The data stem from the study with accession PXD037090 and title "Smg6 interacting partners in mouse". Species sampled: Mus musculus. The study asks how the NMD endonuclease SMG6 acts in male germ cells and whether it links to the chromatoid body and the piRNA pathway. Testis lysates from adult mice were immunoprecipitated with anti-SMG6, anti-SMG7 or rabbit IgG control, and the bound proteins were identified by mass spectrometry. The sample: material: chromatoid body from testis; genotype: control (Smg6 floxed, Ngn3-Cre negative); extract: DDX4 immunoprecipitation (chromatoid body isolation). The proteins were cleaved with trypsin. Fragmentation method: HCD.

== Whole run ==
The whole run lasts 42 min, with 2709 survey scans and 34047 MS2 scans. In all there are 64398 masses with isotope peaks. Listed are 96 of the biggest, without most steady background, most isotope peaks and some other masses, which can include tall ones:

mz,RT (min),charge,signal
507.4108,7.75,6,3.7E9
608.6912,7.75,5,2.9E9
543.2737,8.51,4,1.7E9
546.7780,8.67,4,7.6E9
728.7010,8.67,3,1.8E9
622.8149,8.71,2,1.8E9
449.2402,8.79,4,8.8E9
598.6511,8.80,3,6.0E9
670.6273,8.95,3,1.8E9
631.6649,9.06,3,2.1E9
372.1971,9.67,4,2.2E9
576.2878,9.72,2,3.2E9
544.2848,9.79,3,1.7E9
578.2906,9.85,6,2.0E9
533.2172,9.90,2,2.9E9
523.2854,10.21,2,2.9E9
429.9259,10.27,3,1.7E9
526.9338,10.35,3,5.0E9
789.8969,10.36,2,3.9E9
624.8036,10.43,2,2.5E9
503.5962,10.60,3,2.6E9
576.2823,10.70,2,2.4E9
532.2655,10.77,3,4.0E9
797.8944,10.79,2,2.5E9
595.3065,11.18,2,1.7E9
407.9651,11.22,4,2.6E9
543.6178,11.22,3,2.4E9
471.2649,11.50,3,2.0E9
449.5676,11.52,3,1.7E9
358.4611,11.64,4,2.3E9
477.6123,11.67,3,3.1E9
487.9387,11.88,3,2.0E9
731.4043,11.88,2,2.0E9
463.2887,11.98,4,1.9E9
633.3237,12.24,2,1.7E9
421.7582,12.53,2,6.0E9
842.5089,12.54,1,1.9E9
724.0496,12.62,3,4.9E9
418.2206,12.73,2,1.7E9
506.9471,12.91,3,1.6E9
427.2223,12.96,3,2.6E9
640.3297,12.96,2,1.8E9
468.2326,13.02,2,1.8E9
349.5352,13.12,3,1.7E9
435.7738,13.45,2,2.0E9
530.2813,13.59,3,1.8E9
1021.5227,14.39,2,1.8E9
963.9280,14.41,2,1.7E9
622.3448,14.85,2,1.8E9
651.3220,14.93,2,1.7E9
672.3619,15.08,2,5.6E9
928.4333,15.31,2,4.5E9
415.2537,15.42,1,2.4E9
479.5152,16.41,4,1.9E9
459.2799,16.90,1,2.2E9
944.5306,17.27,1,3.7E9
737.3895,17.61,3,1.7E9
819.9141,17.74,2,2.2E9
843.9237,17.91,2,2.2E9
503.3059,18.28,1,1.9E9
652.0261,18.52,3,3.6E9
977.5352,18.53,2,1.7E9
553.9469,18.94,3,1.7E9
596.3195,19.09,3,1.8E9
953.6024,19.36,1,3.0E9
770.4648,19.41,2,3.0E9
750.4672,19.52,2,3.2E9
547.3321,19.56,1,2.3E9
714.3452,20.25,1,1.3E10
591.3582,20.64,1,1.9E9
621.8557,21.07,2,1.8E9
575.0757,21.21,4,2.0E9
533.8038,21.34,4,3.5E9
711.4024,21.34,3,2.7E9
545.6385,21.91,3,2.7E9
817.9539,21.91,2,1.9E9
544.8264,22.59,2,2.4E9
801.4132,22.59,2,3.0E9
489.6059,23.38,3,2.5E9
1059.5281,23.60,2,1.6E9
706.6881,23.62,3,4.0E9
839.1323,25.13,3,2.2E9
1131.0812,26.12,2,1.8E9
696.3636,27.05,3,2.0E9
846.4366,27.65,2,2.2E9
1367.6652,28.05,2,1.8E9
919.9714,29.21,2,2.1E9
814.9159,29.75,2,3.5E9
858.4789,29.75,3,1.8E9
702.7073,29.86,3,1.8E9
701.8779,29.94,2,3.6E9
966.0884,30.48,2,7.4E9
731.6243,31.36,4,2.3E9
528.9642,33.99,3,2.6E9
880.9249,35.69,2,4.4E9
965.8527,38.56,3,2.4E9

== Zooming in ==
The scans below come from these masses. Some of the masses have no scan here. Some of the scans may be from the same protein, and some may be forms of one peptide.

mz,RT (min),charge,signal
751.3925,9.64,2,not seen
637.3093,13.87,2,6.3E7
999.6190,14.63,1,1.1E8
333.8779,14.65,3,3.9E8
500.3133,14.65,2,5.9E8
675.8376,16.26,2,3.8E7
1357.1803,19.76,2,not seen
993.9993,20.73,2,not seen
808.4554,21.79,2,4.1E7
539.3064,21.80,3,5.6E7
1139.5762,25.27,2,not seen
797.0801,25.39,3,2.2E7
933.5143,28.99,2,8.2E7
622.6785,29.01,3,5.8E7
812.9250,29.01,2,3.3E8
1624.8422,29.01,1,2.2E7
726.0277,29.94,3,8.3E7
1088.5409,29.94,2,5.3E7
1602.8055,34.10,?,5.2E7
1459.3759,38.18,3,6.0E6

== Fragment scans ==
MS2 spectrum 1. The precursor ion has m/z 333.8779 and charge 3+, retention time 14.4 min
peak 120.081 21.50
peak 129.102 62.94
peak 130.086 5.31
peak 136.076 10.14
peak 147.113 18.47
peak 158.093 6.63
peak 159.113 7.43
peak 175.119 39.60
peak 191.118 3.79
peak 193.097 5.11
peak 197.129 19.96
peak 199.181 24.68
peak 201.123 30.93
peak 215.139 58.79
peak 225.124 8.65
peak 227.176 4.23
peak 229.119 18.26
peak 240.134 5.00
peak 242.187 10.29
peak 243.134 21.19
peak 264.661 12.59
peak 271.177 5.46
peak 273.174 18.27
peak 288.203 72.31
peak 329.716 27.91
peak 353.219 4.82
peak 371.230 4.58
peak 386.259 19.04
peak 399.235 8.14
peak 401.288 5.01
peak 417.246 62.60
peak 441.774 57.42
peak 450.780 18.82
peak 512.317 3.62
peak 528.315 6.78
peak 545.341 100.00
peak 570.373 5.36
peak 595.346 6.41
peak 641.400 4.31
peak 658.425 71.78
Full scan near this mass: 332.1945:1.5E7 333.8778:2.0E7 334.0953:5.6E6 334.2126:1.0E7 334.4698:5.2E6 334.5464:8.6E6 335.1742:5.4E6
Assigned peaks: 158.093 -> y1-NH3, 175.119 -> y1, 199.181 -> internal LL-CO, 201.123 -> a2, 215.139 -> internal EL-CO, 225.124 -> internal EL-H2O, 227.176 -> internal LL, 229.119 -> b2, 242.187 -> internal LK, 243.134 -> internal EL, 264.661 -> y4-NH3++, 271.177 -> y2-NH3, 273.174 -> y4++, 288.203 -> y2, 329.716 -> y5++, 353.219 -> internal LKE-H2O, 371.230 -> internal LKE, 386.259 -> y6++, 399.235 -> y3-H2O, 417.246 -> y3, 441.774 -> y7-H2O++, 450.780 -> y7++, 528.315 -> y4-NH3, 545.341 -> y4, 641.400 -> y5-NH3, 658.425 -> y5
Top hit: VELLKEIR (0.99)
From: Serine/threonine-protein kinase 31 (Stk31, Q99MW1)

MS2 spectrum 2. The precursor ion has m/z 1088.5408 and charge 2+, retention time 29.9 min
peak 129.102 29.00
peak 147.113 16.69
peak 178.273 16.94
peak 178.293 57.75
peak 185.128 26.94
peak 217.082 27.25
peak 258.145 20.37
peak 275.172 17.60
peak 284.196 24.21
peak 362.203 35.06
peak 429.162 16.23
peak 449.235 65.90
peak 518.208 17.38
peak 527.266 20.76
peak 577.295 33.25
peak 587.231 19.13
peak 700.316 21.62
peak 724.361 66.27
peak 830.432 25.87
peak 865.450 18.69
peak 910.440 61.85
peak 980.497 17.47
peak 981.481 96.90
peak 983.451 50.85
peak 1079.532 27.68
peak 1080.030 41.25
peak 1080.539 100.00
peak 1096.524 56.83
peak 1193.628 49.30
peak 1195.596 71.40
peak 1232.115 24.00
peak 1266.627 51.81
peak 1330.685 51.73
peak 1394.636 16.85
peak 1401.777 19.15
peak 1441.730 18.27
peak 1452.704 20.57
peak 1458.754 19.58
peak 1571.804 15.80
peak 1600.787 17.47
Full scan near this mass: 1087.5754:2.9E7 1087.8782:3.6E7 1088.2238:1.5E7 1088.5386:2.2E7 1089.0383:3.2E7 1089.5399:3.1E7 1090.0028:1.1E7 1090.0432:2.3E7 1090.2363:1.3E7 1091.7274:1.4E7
Assigned peaks: 129.102 -> y1-H2O, 147.113 -> y1, 217.082 -> b2, 258.145 -> y2-NH3, 275.172 -> y2, 284.196 -> internal LVA, 362.203 -> y3, 429.162 -> b4-H2O, 449.235 -> y4, 518.208 -> b5, 577.295 -> y5, 587.231 -> b6-H2O, 700.316 -> b7-H2O, 724.361 -> y6, 865.450 -> y15++, 910.440 -> y7, 980.497 -> y17++, 981.481 -> y8, 983.451 -> b9, 1079.532 -> prec-H2O++, 1080.030 -> prec-NH3++, 1080.539 -> y9, 1096.524 -> b10, 1193.628 -> y10, 1195.596 -> b11, 1266.627 -> b12, 1330.685 -> y11, 1441.730 -> y12-NH3, 1452.704 -> b13, 1458.754 -> y12
Top hit: SETEASLQHLVAWFQSSQK (0.99)
From: Serine/threonine-protein kinase 31 (Stk31, Q99MW1)

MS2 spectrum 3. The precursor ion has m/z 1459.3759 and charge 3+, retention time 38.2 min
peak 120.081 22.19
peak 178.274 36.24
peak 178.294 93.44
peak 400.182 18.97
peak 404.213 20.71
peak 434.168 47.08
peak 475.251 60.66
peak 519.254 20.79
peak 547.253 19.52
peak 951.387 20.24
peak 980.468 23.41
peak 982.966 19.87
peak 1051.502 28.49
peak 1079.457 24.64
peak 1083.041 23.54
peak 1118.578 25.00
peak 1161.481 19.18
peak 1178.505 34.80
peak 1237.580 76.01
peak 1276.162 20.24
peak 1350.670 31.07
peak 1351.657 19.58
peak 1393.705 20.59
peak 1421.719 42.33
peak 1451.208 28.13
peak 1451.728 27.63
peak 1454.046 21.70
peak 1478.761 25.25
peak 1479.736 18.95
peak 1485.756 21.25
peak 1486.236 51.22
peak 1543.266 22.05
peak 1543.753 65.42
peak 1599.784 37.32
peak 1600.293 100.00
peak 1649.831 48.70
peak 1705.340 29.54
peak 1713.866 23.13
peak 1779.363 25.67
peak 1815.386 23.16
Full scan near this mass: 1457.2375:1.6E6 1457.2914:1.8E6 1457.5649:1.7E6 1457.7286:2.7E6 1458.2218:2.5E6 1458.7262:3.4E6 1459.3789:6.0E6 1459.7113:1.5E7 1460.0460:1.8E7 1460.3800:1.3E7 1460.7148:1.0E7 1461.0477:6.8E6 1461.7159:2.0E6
Assigned peaks: 120.081 -> Imm-F, 400.182 -> internal GNDL, 404.213 -> y3, 434.168 -> b4, 475.251 -> y4, 519.254 -> a5, 547.253 -> b5, 951.387 -> b9, 980.468 -> y8, 1051.502 -> y9, 1079.457 -> b10, 1161.481 -> b11-NH3, 1178.505 -> b11, 1237.580 -> y10, 1350.670 -> y11, 1478.761 -> y12, 1485.756 -> y26++, 1543.266 -> y27++, 1599.784 -> y28++, 1600.293 -> y28++ isotope
Top hit: FGNDLSDAMQVLDEGSFTTLASLNELEKIWAEYNVAQEK (0.90)
From: Serine/threonine-protein kinase 31 (Stk31, Q99MW1)

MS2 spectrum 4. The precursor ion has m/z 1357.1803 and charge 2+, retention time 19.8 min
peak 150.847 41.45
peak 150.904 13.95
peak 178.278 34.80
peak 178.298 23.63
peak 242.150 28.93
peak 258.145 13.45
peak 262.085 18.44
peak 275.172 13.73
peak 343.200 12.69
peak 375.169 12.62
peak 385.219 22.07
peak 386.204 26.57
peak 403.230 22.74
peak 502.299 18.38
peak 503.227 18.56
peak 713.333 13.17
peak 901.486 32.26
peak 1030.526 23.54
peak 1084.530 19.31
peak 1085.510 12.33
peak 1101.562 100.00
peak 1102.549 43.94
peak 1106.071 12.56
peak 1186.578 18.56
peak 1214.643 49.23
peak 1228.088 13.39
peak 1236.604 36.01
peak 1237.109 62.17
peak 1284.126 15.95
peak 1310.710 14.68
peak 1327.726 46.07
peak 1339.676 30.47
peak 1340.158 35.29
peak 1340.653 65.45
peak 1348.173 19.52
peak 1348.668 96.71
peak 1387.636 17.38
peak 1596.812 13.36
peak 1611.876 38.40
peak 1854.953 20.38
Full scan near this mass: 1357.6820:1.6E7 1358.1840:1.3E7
Assigned peaks: 242.150 -> b2, 258.145 -> y2-NH3, 262.085 -> internal TC[Carbamidomethyl], 275.172 -> y2, 343.200 -> b3, 375.169 -> internal TC[Carbamidomethyl]L, 385.219 -> y3-H2O, 386.204 -> y3-NH3, 403.230 -> y3, 502.299 -> y4, 503.227 -> b4, 713.333 -> b6-NH3, 901.486 -> y7, 1030.526 -> y8, 1084.530 -> y9-NH3, 1101.562 -> y9, 1106.071 -> y19++, 1214.643 -> y10, 1228.088 -> y21-NH3++, 1236.604 -> y21++, 1237.109 -> y21++ isotope, 1284.126 -> b22++, 1310.710 -> y11-NH3, 1327.726 -> y11, 1348.173 -> prec-H2O++, 1348.668 -> prec-NH3++, 1611.876 -> y14, 1854.953 -> y16
Top hit: IQTC[Carbamidomethyl]LNENEGNILIAERNEVQQK (0.99)
From: Serine/threonine-protein kinase 31 (Stk31, Q99MW1)

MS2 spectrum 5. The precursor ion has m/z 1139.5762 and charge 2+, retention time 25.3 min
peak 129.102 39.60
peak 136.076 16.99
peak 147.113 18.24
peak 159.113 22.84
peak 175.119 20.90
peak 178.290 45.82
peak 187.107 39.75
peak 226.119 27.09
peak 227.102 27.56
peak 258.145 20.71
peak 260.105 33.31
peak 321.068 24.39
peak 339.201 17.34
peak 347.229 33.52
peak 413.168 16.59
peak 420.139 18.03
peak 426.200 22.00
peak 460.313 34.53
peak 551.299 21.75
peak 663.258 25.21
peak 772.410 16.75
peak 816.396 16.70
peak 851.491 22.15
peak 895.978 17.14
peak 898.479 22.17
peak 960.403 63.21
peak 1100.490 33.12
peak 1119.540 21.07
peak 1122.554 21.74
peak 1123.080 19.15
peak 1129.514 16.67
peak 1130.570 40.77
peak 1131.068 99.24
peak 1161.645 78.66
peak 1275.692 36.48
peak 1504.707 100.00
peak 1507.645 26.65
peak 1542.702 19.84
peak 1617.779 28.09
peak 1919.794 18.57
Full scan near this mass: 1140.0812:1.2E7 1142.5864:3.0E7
Assigned peaks: 129.102 -> y1-H2O, 136.076 -> Imm-Y, 147.113 -> y1, 260.105 -> b2, 347.229 -> y3, 426.200 -> internal PNVD, 460.313 -> y4, 851.491 -> y7, 895.978 -> y15++, 1100.490 -> b9-NH3, 1130.570 -> prec-H2O++, 1131.068 -> prec-NH3++, 1161.645 -> y10, 1275.692 -> y11, 1542.702 -> b13
Top hit: QMIDC[Carbamidomethyl]LNKNPNVDYLLSIK (0.90)
From: Serine/threonine-protein kinase 31 (Stk31, Q99MW1)

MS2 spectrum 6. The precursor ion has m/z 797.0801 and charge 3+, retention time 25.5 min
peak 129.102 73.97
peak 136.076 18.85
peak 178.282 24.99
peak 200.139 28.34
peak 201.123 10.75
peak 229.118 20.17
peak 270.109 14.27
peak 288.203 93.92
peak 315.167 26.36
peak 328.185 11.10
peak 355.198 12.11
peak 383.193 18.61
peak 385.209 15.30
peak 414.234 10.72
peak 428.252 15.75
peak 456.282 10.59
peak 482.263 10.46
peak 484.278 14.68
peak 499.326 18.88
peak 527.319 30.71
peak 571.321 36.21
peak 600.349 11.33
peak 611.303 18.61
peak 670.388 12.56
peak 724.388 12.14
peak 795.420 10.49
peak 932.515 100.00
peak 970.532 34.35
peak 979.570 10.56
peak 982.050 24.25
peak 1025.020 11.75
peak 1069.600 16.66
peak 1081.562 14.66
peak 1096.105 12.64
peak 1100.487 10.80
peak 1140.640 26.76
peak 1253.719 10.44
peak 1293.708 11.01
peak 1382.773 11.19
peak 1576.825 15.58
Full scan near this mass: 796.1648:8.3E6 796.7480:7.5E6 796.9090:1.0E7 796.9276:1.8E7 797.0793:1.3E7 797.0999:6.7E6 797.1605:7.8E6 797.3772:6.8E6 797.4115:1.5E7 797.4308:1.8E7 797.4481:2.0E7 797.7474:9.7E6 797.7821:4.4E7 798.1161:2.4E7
Assigned peaks: 129.102 -> y1-H2O, 136.076 -> Imm-Y, 979.570 -> y8, 1100.487 -> b9
Top hit: [Gln->pyro-Glu]-QMIDC[Carbamidomethyl]LNKNPNVDYLLSIKK (0.60)
From: Serine/threonine-protein kinase 31 (Stk31, Q99MW1), if the peptide is right
Likely interfering peptide: AKDIVPGDIVEIAVGDKVPADIR, 3+, precursor 797.45. Ions: 200.139 -> b2, 288.203 -> y2, 315.167 -> b3, 428.252 -> b4, 527.319 -> b5, 571.321 -> y5, 670.388 -> y6, 970.532 -> y9, 1069.600 -> y10, 1140.640 -> y11, 1253.719 -> y12, 1382.773 -> y13

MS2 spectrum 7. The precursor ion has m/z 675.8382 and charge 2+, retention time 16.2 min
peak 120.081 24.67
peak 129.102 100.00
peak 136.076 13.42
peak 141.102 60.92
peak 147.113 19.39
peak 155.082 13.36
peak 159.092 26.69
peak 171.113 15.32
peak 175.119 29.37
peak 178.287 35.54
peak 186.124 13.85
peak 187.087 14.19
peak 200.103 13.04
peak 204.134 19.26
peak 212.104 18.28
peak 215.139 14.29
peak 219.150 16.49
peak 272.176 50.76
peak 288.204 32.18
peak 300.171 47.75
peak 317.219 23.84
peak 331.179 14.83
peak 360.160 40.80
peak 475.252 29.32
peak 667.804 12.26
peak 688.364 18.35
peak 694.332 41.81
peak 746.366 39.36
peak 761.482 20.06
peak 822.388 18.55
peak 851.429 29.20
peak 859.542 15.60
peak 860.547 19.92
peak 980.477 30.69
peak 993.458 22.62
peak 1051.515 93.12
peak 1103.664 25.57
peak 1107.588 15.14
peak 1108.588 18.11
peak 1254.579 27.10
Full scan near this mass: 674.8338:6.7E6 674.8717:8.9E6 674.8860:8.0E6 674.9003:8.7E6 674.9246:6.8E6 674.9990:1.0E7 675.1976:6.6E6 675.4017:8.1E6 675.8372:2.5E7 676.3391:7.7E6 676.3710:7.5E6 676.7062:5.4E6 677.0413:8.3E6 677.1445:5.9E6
Compared with scan 3, this peptide measures about 3025.44 Da lighter. Shared peaks include scan 3's y4, y8 and y9.
Assigned peaks: 129.102 -> y1-H2O, 136.076 -> Imm-Y, 147.113 -> y1, 159.092 -> Imm-W, 272.176 -> a2, 300.171 -> b2, 475.252 -> y4, 688.364 -> y6, 851.429 -> y7, 980.477 -> y8, 1051.515 -> y9
Top hit: IWAEYNVAQEK (0.99)
From: Serine/threonine-protein kinase 31 (Stk31, Q99MW1)

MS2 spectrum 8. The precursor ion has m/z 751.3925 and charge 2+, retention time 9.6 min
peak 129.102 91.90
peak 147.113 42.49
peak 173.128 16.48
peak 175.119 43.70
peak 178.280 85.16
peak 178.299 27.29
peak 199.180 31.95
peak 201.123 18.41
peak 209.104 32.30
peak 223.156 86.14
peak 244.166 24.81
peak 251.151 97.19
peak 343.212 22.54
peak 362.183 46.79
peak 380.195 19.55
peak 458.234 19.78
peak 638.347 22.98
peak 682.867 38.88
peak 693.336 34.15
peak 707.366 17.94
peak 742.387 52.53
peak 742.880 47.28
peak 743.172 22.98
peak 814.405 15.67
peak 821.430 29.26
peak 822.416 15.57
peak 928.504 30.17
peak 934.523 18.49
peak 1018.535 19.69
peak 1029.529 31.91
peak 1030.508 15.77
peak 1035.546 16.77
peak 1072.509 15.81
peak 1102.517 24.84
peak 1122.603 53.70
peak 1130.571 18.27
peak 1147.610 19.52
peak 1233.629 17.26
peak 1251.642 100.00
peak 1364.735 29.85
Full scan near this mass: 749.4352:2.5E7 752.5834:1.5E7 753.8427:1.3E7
Assigned peaks: 175.119 -> y1, 223.156 -> a2, 251.151 -> b2, 362.183 -> b3-H2O, 380.195 -> b3, 682.867 -> y12++, 693.336 -> y6, 742.387 -> prec-H2O++, 742.880 -> prec-NH3++, 821.430 -> y7, 934.523 -> y8, 1018.535 -> y9-NH3, 1035.546 -> y9, 1122.603 -> y10, 1233.629 -> y11-H2O, 1251.642 -> y11, 1364.735 -> y12
Top hit: HLESTLKTC[Carbamidomethyl]VGTR (0.99)
From: Serine/threonine-protein kinase 31 (Stk31, Q99MW1)

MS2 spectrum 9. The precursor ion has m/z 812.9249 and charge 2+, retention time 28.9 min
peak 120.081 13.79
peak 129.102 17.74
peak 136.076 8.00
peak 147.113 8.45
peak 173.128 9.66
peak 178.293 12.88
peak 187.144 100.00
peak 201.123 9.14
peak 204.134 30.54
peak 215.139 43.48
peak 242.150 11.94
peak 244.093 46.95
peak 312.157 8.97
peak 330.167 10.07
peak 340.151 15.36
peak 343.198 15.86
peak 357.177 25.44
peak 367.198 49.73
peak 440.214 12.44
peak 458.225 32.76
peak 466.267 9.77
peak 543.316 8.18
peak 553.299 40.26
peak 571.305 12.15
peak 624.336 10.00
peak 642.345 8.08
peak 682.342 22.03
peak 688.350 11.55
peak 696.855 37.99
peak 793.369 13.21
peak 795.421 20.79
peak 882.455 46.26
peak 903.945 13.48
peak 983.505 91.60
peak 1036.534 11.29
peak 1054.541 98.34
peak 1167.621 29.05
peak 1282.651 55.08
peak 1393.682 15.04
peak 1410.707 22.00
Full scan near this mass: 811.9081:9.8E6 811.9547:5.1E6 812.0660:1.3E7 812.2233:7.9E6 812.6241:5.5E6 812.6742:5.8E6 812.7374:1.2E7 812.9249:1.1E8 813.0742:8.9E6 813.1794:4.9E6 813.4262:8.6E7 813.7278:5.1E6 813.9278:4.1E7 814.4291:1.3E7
Assigned peaks: 129.102 -> y1-H2O, 136.076 -> Imm-Y, 147.113 -> y1, 173.128 -> internal SL-CO, 187.144 -> a2, 201.123 -> internal SL, 204.134 -> y2, 215.139 -> b2, 242.150 -> internal LQ, 244.093 -> internal QD, 312.157 -> internal SLE-H2O, 330.167 -> internal SLE, 343.198 -> b3, 357.177 -> internal LQD, 367.198 -> y3, 440.214 -> b4-H2O, 458.225 -> b4, 466.267 -> y4, 543.316 -> a5, 553.299 -> y5, 571.305 -> b5, 624.336 -> b6-H2O, 642.345 -> b6, 682.342 -> y6, 696.855 -> y13-H2O++, 795.421 -> y7, 882.455 -> y8, 983.505 -> y9, 1036.534 -> y10-H2O, 1054.541 -> y10, 1167.621 -> y11, 1282.651 -> y12, 1393.682 -> y13-NH3, 1410.707 -> y13
Top hit: TLQDLATSLESVYGK (0.99)
From: Serine/threonine-protein kinase 31 (Stk31, Q99MW1)

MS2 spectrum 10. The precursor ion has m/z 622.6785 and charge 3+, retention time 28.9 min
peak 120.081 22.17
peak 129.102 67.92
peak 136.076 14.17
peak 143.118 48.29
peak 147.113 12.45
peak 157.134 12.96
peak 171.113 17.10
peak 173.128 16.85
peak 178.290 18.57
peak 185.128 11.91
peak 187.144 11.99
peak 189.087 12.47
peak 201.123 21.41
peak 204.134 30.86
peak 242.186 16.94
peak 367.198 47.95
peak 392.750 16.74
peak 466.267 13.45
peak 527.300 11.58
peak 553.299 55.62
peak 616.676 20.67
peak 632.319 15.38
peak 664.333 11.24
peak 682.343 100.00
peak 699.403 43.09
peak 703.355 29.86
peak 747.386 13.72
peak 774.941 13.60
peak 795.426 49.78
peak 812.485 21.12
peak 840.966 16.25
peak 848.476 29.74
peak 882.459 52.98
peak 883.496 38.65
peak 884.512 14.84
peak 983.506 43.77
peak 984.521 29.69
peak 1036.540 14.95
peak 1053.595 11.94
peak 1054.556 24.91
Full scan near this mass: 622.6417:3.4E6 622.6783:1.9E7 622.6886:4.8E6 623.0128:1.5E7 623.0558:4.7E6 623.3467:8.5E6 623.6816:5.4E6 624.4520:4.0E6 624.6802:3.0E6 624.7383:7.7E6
Relative to scan 9, this peptide measures about 241.18 Da heavier. Recurring here: that scan's y2, y3, y4, y5, y6, y7, y8 and y9. Shifted by that mass: that scan's b4 to 699.403 (b6 here), b5 to 812.485 (b7 here).
Assigned peaks: 129.102 -> y1-H2O, 136.076 -> Imm-Y, 147.113 -> y1, 157.134 -> internal LA-CO, 173.128 -> internal SL-CO, 185.128 -> internal LA, 189.087 -> internal TS, 201.123 -> internal SL, 204.134 -> y2, 242.186 -> b2, 367.198 -> y3, 466.267 -> y4, 527.300 -> b10-H2O++, 553.299 -> y5, 616.676 -> prec-H2O+++, 664.333 -> y6-H2O, 682.343 -> y6, 699.403 -> b6, 795.426 -> y7, 812.485 -> b7, 882.459 -> y8, 983.506 -> y9, 1036.540 -> y10-H2O, 1053.595 -> b10-H2O
Top hit: LKTLQDLATSLESVYGK (0.99)
From: Serine/threonine-protein kinase 31 (Stk31, Q99MW1)

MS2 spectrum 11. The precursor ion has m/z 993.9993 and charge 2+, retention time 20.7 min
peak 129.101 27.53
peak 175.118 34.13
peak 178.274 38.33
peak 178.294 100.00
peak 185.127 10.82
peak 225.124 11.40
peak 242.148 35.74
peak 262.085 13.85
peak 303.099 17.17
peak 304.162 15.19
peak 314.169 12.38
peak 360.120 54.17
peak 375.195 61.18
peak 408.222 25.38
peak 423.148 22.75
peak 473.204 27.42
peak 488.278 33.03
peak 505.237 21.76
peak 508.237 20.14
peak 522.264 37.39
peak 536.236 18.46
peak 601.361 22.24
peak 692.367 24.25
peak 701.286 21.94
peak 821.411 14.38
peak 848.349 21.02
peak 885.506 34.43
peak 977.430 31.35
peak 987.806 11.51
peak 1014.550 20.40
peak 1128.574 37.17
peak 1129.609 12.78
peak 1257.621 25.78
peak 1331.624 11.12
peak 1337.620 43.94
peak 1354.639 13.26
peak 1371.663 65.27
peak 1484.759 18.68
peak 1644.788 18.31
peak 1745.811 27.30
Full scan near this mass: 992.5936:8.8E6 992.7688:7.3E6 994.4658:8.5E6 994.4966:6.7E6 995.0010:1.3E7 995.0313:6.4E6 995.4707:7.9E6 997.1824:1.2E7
Against scan 4, this peptide measures about 726.36 Da lighter. Shared peaks include that scan's b2. Shifted by that mass: that scan's y8 to 304.162 (y2 here), y9 to 375.195 (y3 here), y10 to 488.278 (y4 here), y11 to 601.361 (y5 here), y14 to 885.506 (y8 here).
Assigned peaks: 175.118 -> y1, 225.124 -> b2-NH3, 242.148 -> b2, 304.162 -> y2, 314.169 -> internal IAE, 375.195 -> y3, 488.278 -> y4, 601.361 -> y5, 885.506 -> y8, 1014.550 -> y9, 1257.621 -> y11, 1354.639 -> y12-NH3, 1371.663 -> y12, 1484.759 -> y13, 1644.788 -> y14
Top hit: IQTC[Carbamidomethyl]LNENEGNILIAER (0.99)
From: Serine/threonine-protein kinase 31 (Stk31, Q99MW1)

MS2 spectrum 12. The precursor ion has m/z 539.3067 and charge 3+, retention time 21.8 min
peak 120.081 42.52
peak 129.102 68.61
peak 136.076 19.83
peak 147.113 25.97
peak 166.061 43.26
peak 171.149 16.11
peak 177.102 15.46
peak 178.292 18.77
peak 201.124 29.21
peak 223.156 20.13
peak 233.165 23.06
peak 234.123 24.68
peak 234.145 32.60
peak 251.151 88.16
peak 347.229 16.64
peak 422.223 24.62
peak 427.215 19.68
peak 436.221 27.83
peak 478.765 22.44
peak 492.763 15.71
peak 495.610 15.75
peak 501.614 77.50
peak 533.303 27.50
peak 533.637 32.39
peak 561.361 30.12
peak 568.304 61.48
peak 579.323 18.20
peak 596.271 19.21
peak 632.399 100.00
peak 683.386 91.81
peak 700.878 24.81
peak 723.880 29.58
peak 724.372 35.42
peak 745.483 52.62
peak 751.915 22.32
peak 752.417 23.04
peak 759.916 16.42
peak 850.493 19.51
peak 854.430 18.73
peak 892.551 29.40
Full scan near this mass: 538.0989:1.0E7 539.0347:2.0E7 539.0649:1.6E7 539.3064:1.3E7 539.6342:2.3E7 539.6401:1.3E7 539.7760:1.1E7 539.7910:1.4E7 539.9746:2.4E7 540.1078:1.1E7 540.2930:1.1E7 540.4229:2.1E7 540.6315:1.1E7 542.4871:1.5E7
Assigned peaks: 120.081 -> Imm-F, 129.102 -> y1-H2O, 147.113 -> y1, 201.124 -> internal LS, 223.156 -> a2, 234.145 -> y2, 251.151 -> b2, 347.229 -> y3, 427.215 -> b7-H2O++, 436.221 -> b7++, 492.763 -> b8++, 501.614 -> y13+++, 533.303 -> prec-H2O+++, 533.637 -> prec-NH3+++, 561.361 -> y5, 596.271 -> b5, 632.399 -> y6, 683.386 -> y12++, 745.483 -> y7, 751.915 -> y13++, 752.417 -> y13++ isotope, 892.551 -> y8
Top hit: IHSEEKFIATLLSK (0.99)
From: Serine/threonine-protein kinase 31 (Stk31, Q99MW1)

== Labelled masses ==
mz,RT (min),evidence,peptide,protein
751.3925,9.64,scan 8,HLESTLKTC[Carbamidomethyl]VGTR,Stk31
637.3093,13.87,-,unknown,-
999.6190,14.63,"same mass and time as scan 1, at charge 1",VELLKEIR,Stk31
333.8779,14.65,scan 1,VELLKEIR,Stk31
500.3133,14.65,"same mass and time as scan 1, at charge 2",VELLKEIR,Stk31
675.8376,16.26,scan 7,IWAEYNVAQEK,Stk31
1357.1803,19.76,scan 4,IQTC[Carbamidomethyl]LNENEGNILIAERNEVQQK,Stk31
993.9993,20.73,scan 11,IQTC[Carbamidomethyl]LNENEGNILIAER,Stk31
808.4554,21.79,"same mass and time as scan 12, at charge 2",IHSEEKFIATLLSK,Stk31
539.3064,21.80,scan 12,IHSEEKFIATLLSK,Stk31
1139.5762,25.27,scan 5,QMIDC[Carbamidomethyl]LNKNPNVDYLLSIK,Stk31
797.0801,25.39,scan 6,[Gln->pyro-Glu]-QMIDC[Carbamidomethyl]LNKNPNVDYLLSIKK (uncertain),"Stk31, if the peptide is right"
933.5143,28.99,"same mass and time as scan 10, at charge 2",LKTLQDLATSLESVYGK,Stk31
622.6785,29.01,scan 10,LKTLQDLATSLESVYGK,Stk31
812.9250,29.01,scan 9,TLQDLATSLESVYGK,Stk31
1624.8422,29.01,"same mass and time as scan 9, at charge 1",TLQDLATSLESVYGK,Stk31
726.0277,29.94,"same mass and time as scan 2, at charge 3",SETEASLQHLVAWFQSSQK,Stk31
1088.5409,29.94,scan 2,SETEASLQHLVAWFQSSQK,Stk31
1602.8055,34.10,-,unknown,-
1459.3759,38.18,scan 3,FGNDLSDAMQVLDEGSFTTLASLNELEKIWAEYNVAQEK,Stk31

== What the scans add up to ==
- Scans 1, 2, 3, 4, 5, 7, 8, 9, 10, 11 and 12: 11 peptides of Serine/threonine-protein kinase 31 (Stk31, Q99MW1). These scans cover residues 351-363, 371-378, 386-447, 468-484, 515-533, 593-606 and 616-634 of its 1018 residues. Scan 6 may belong here too.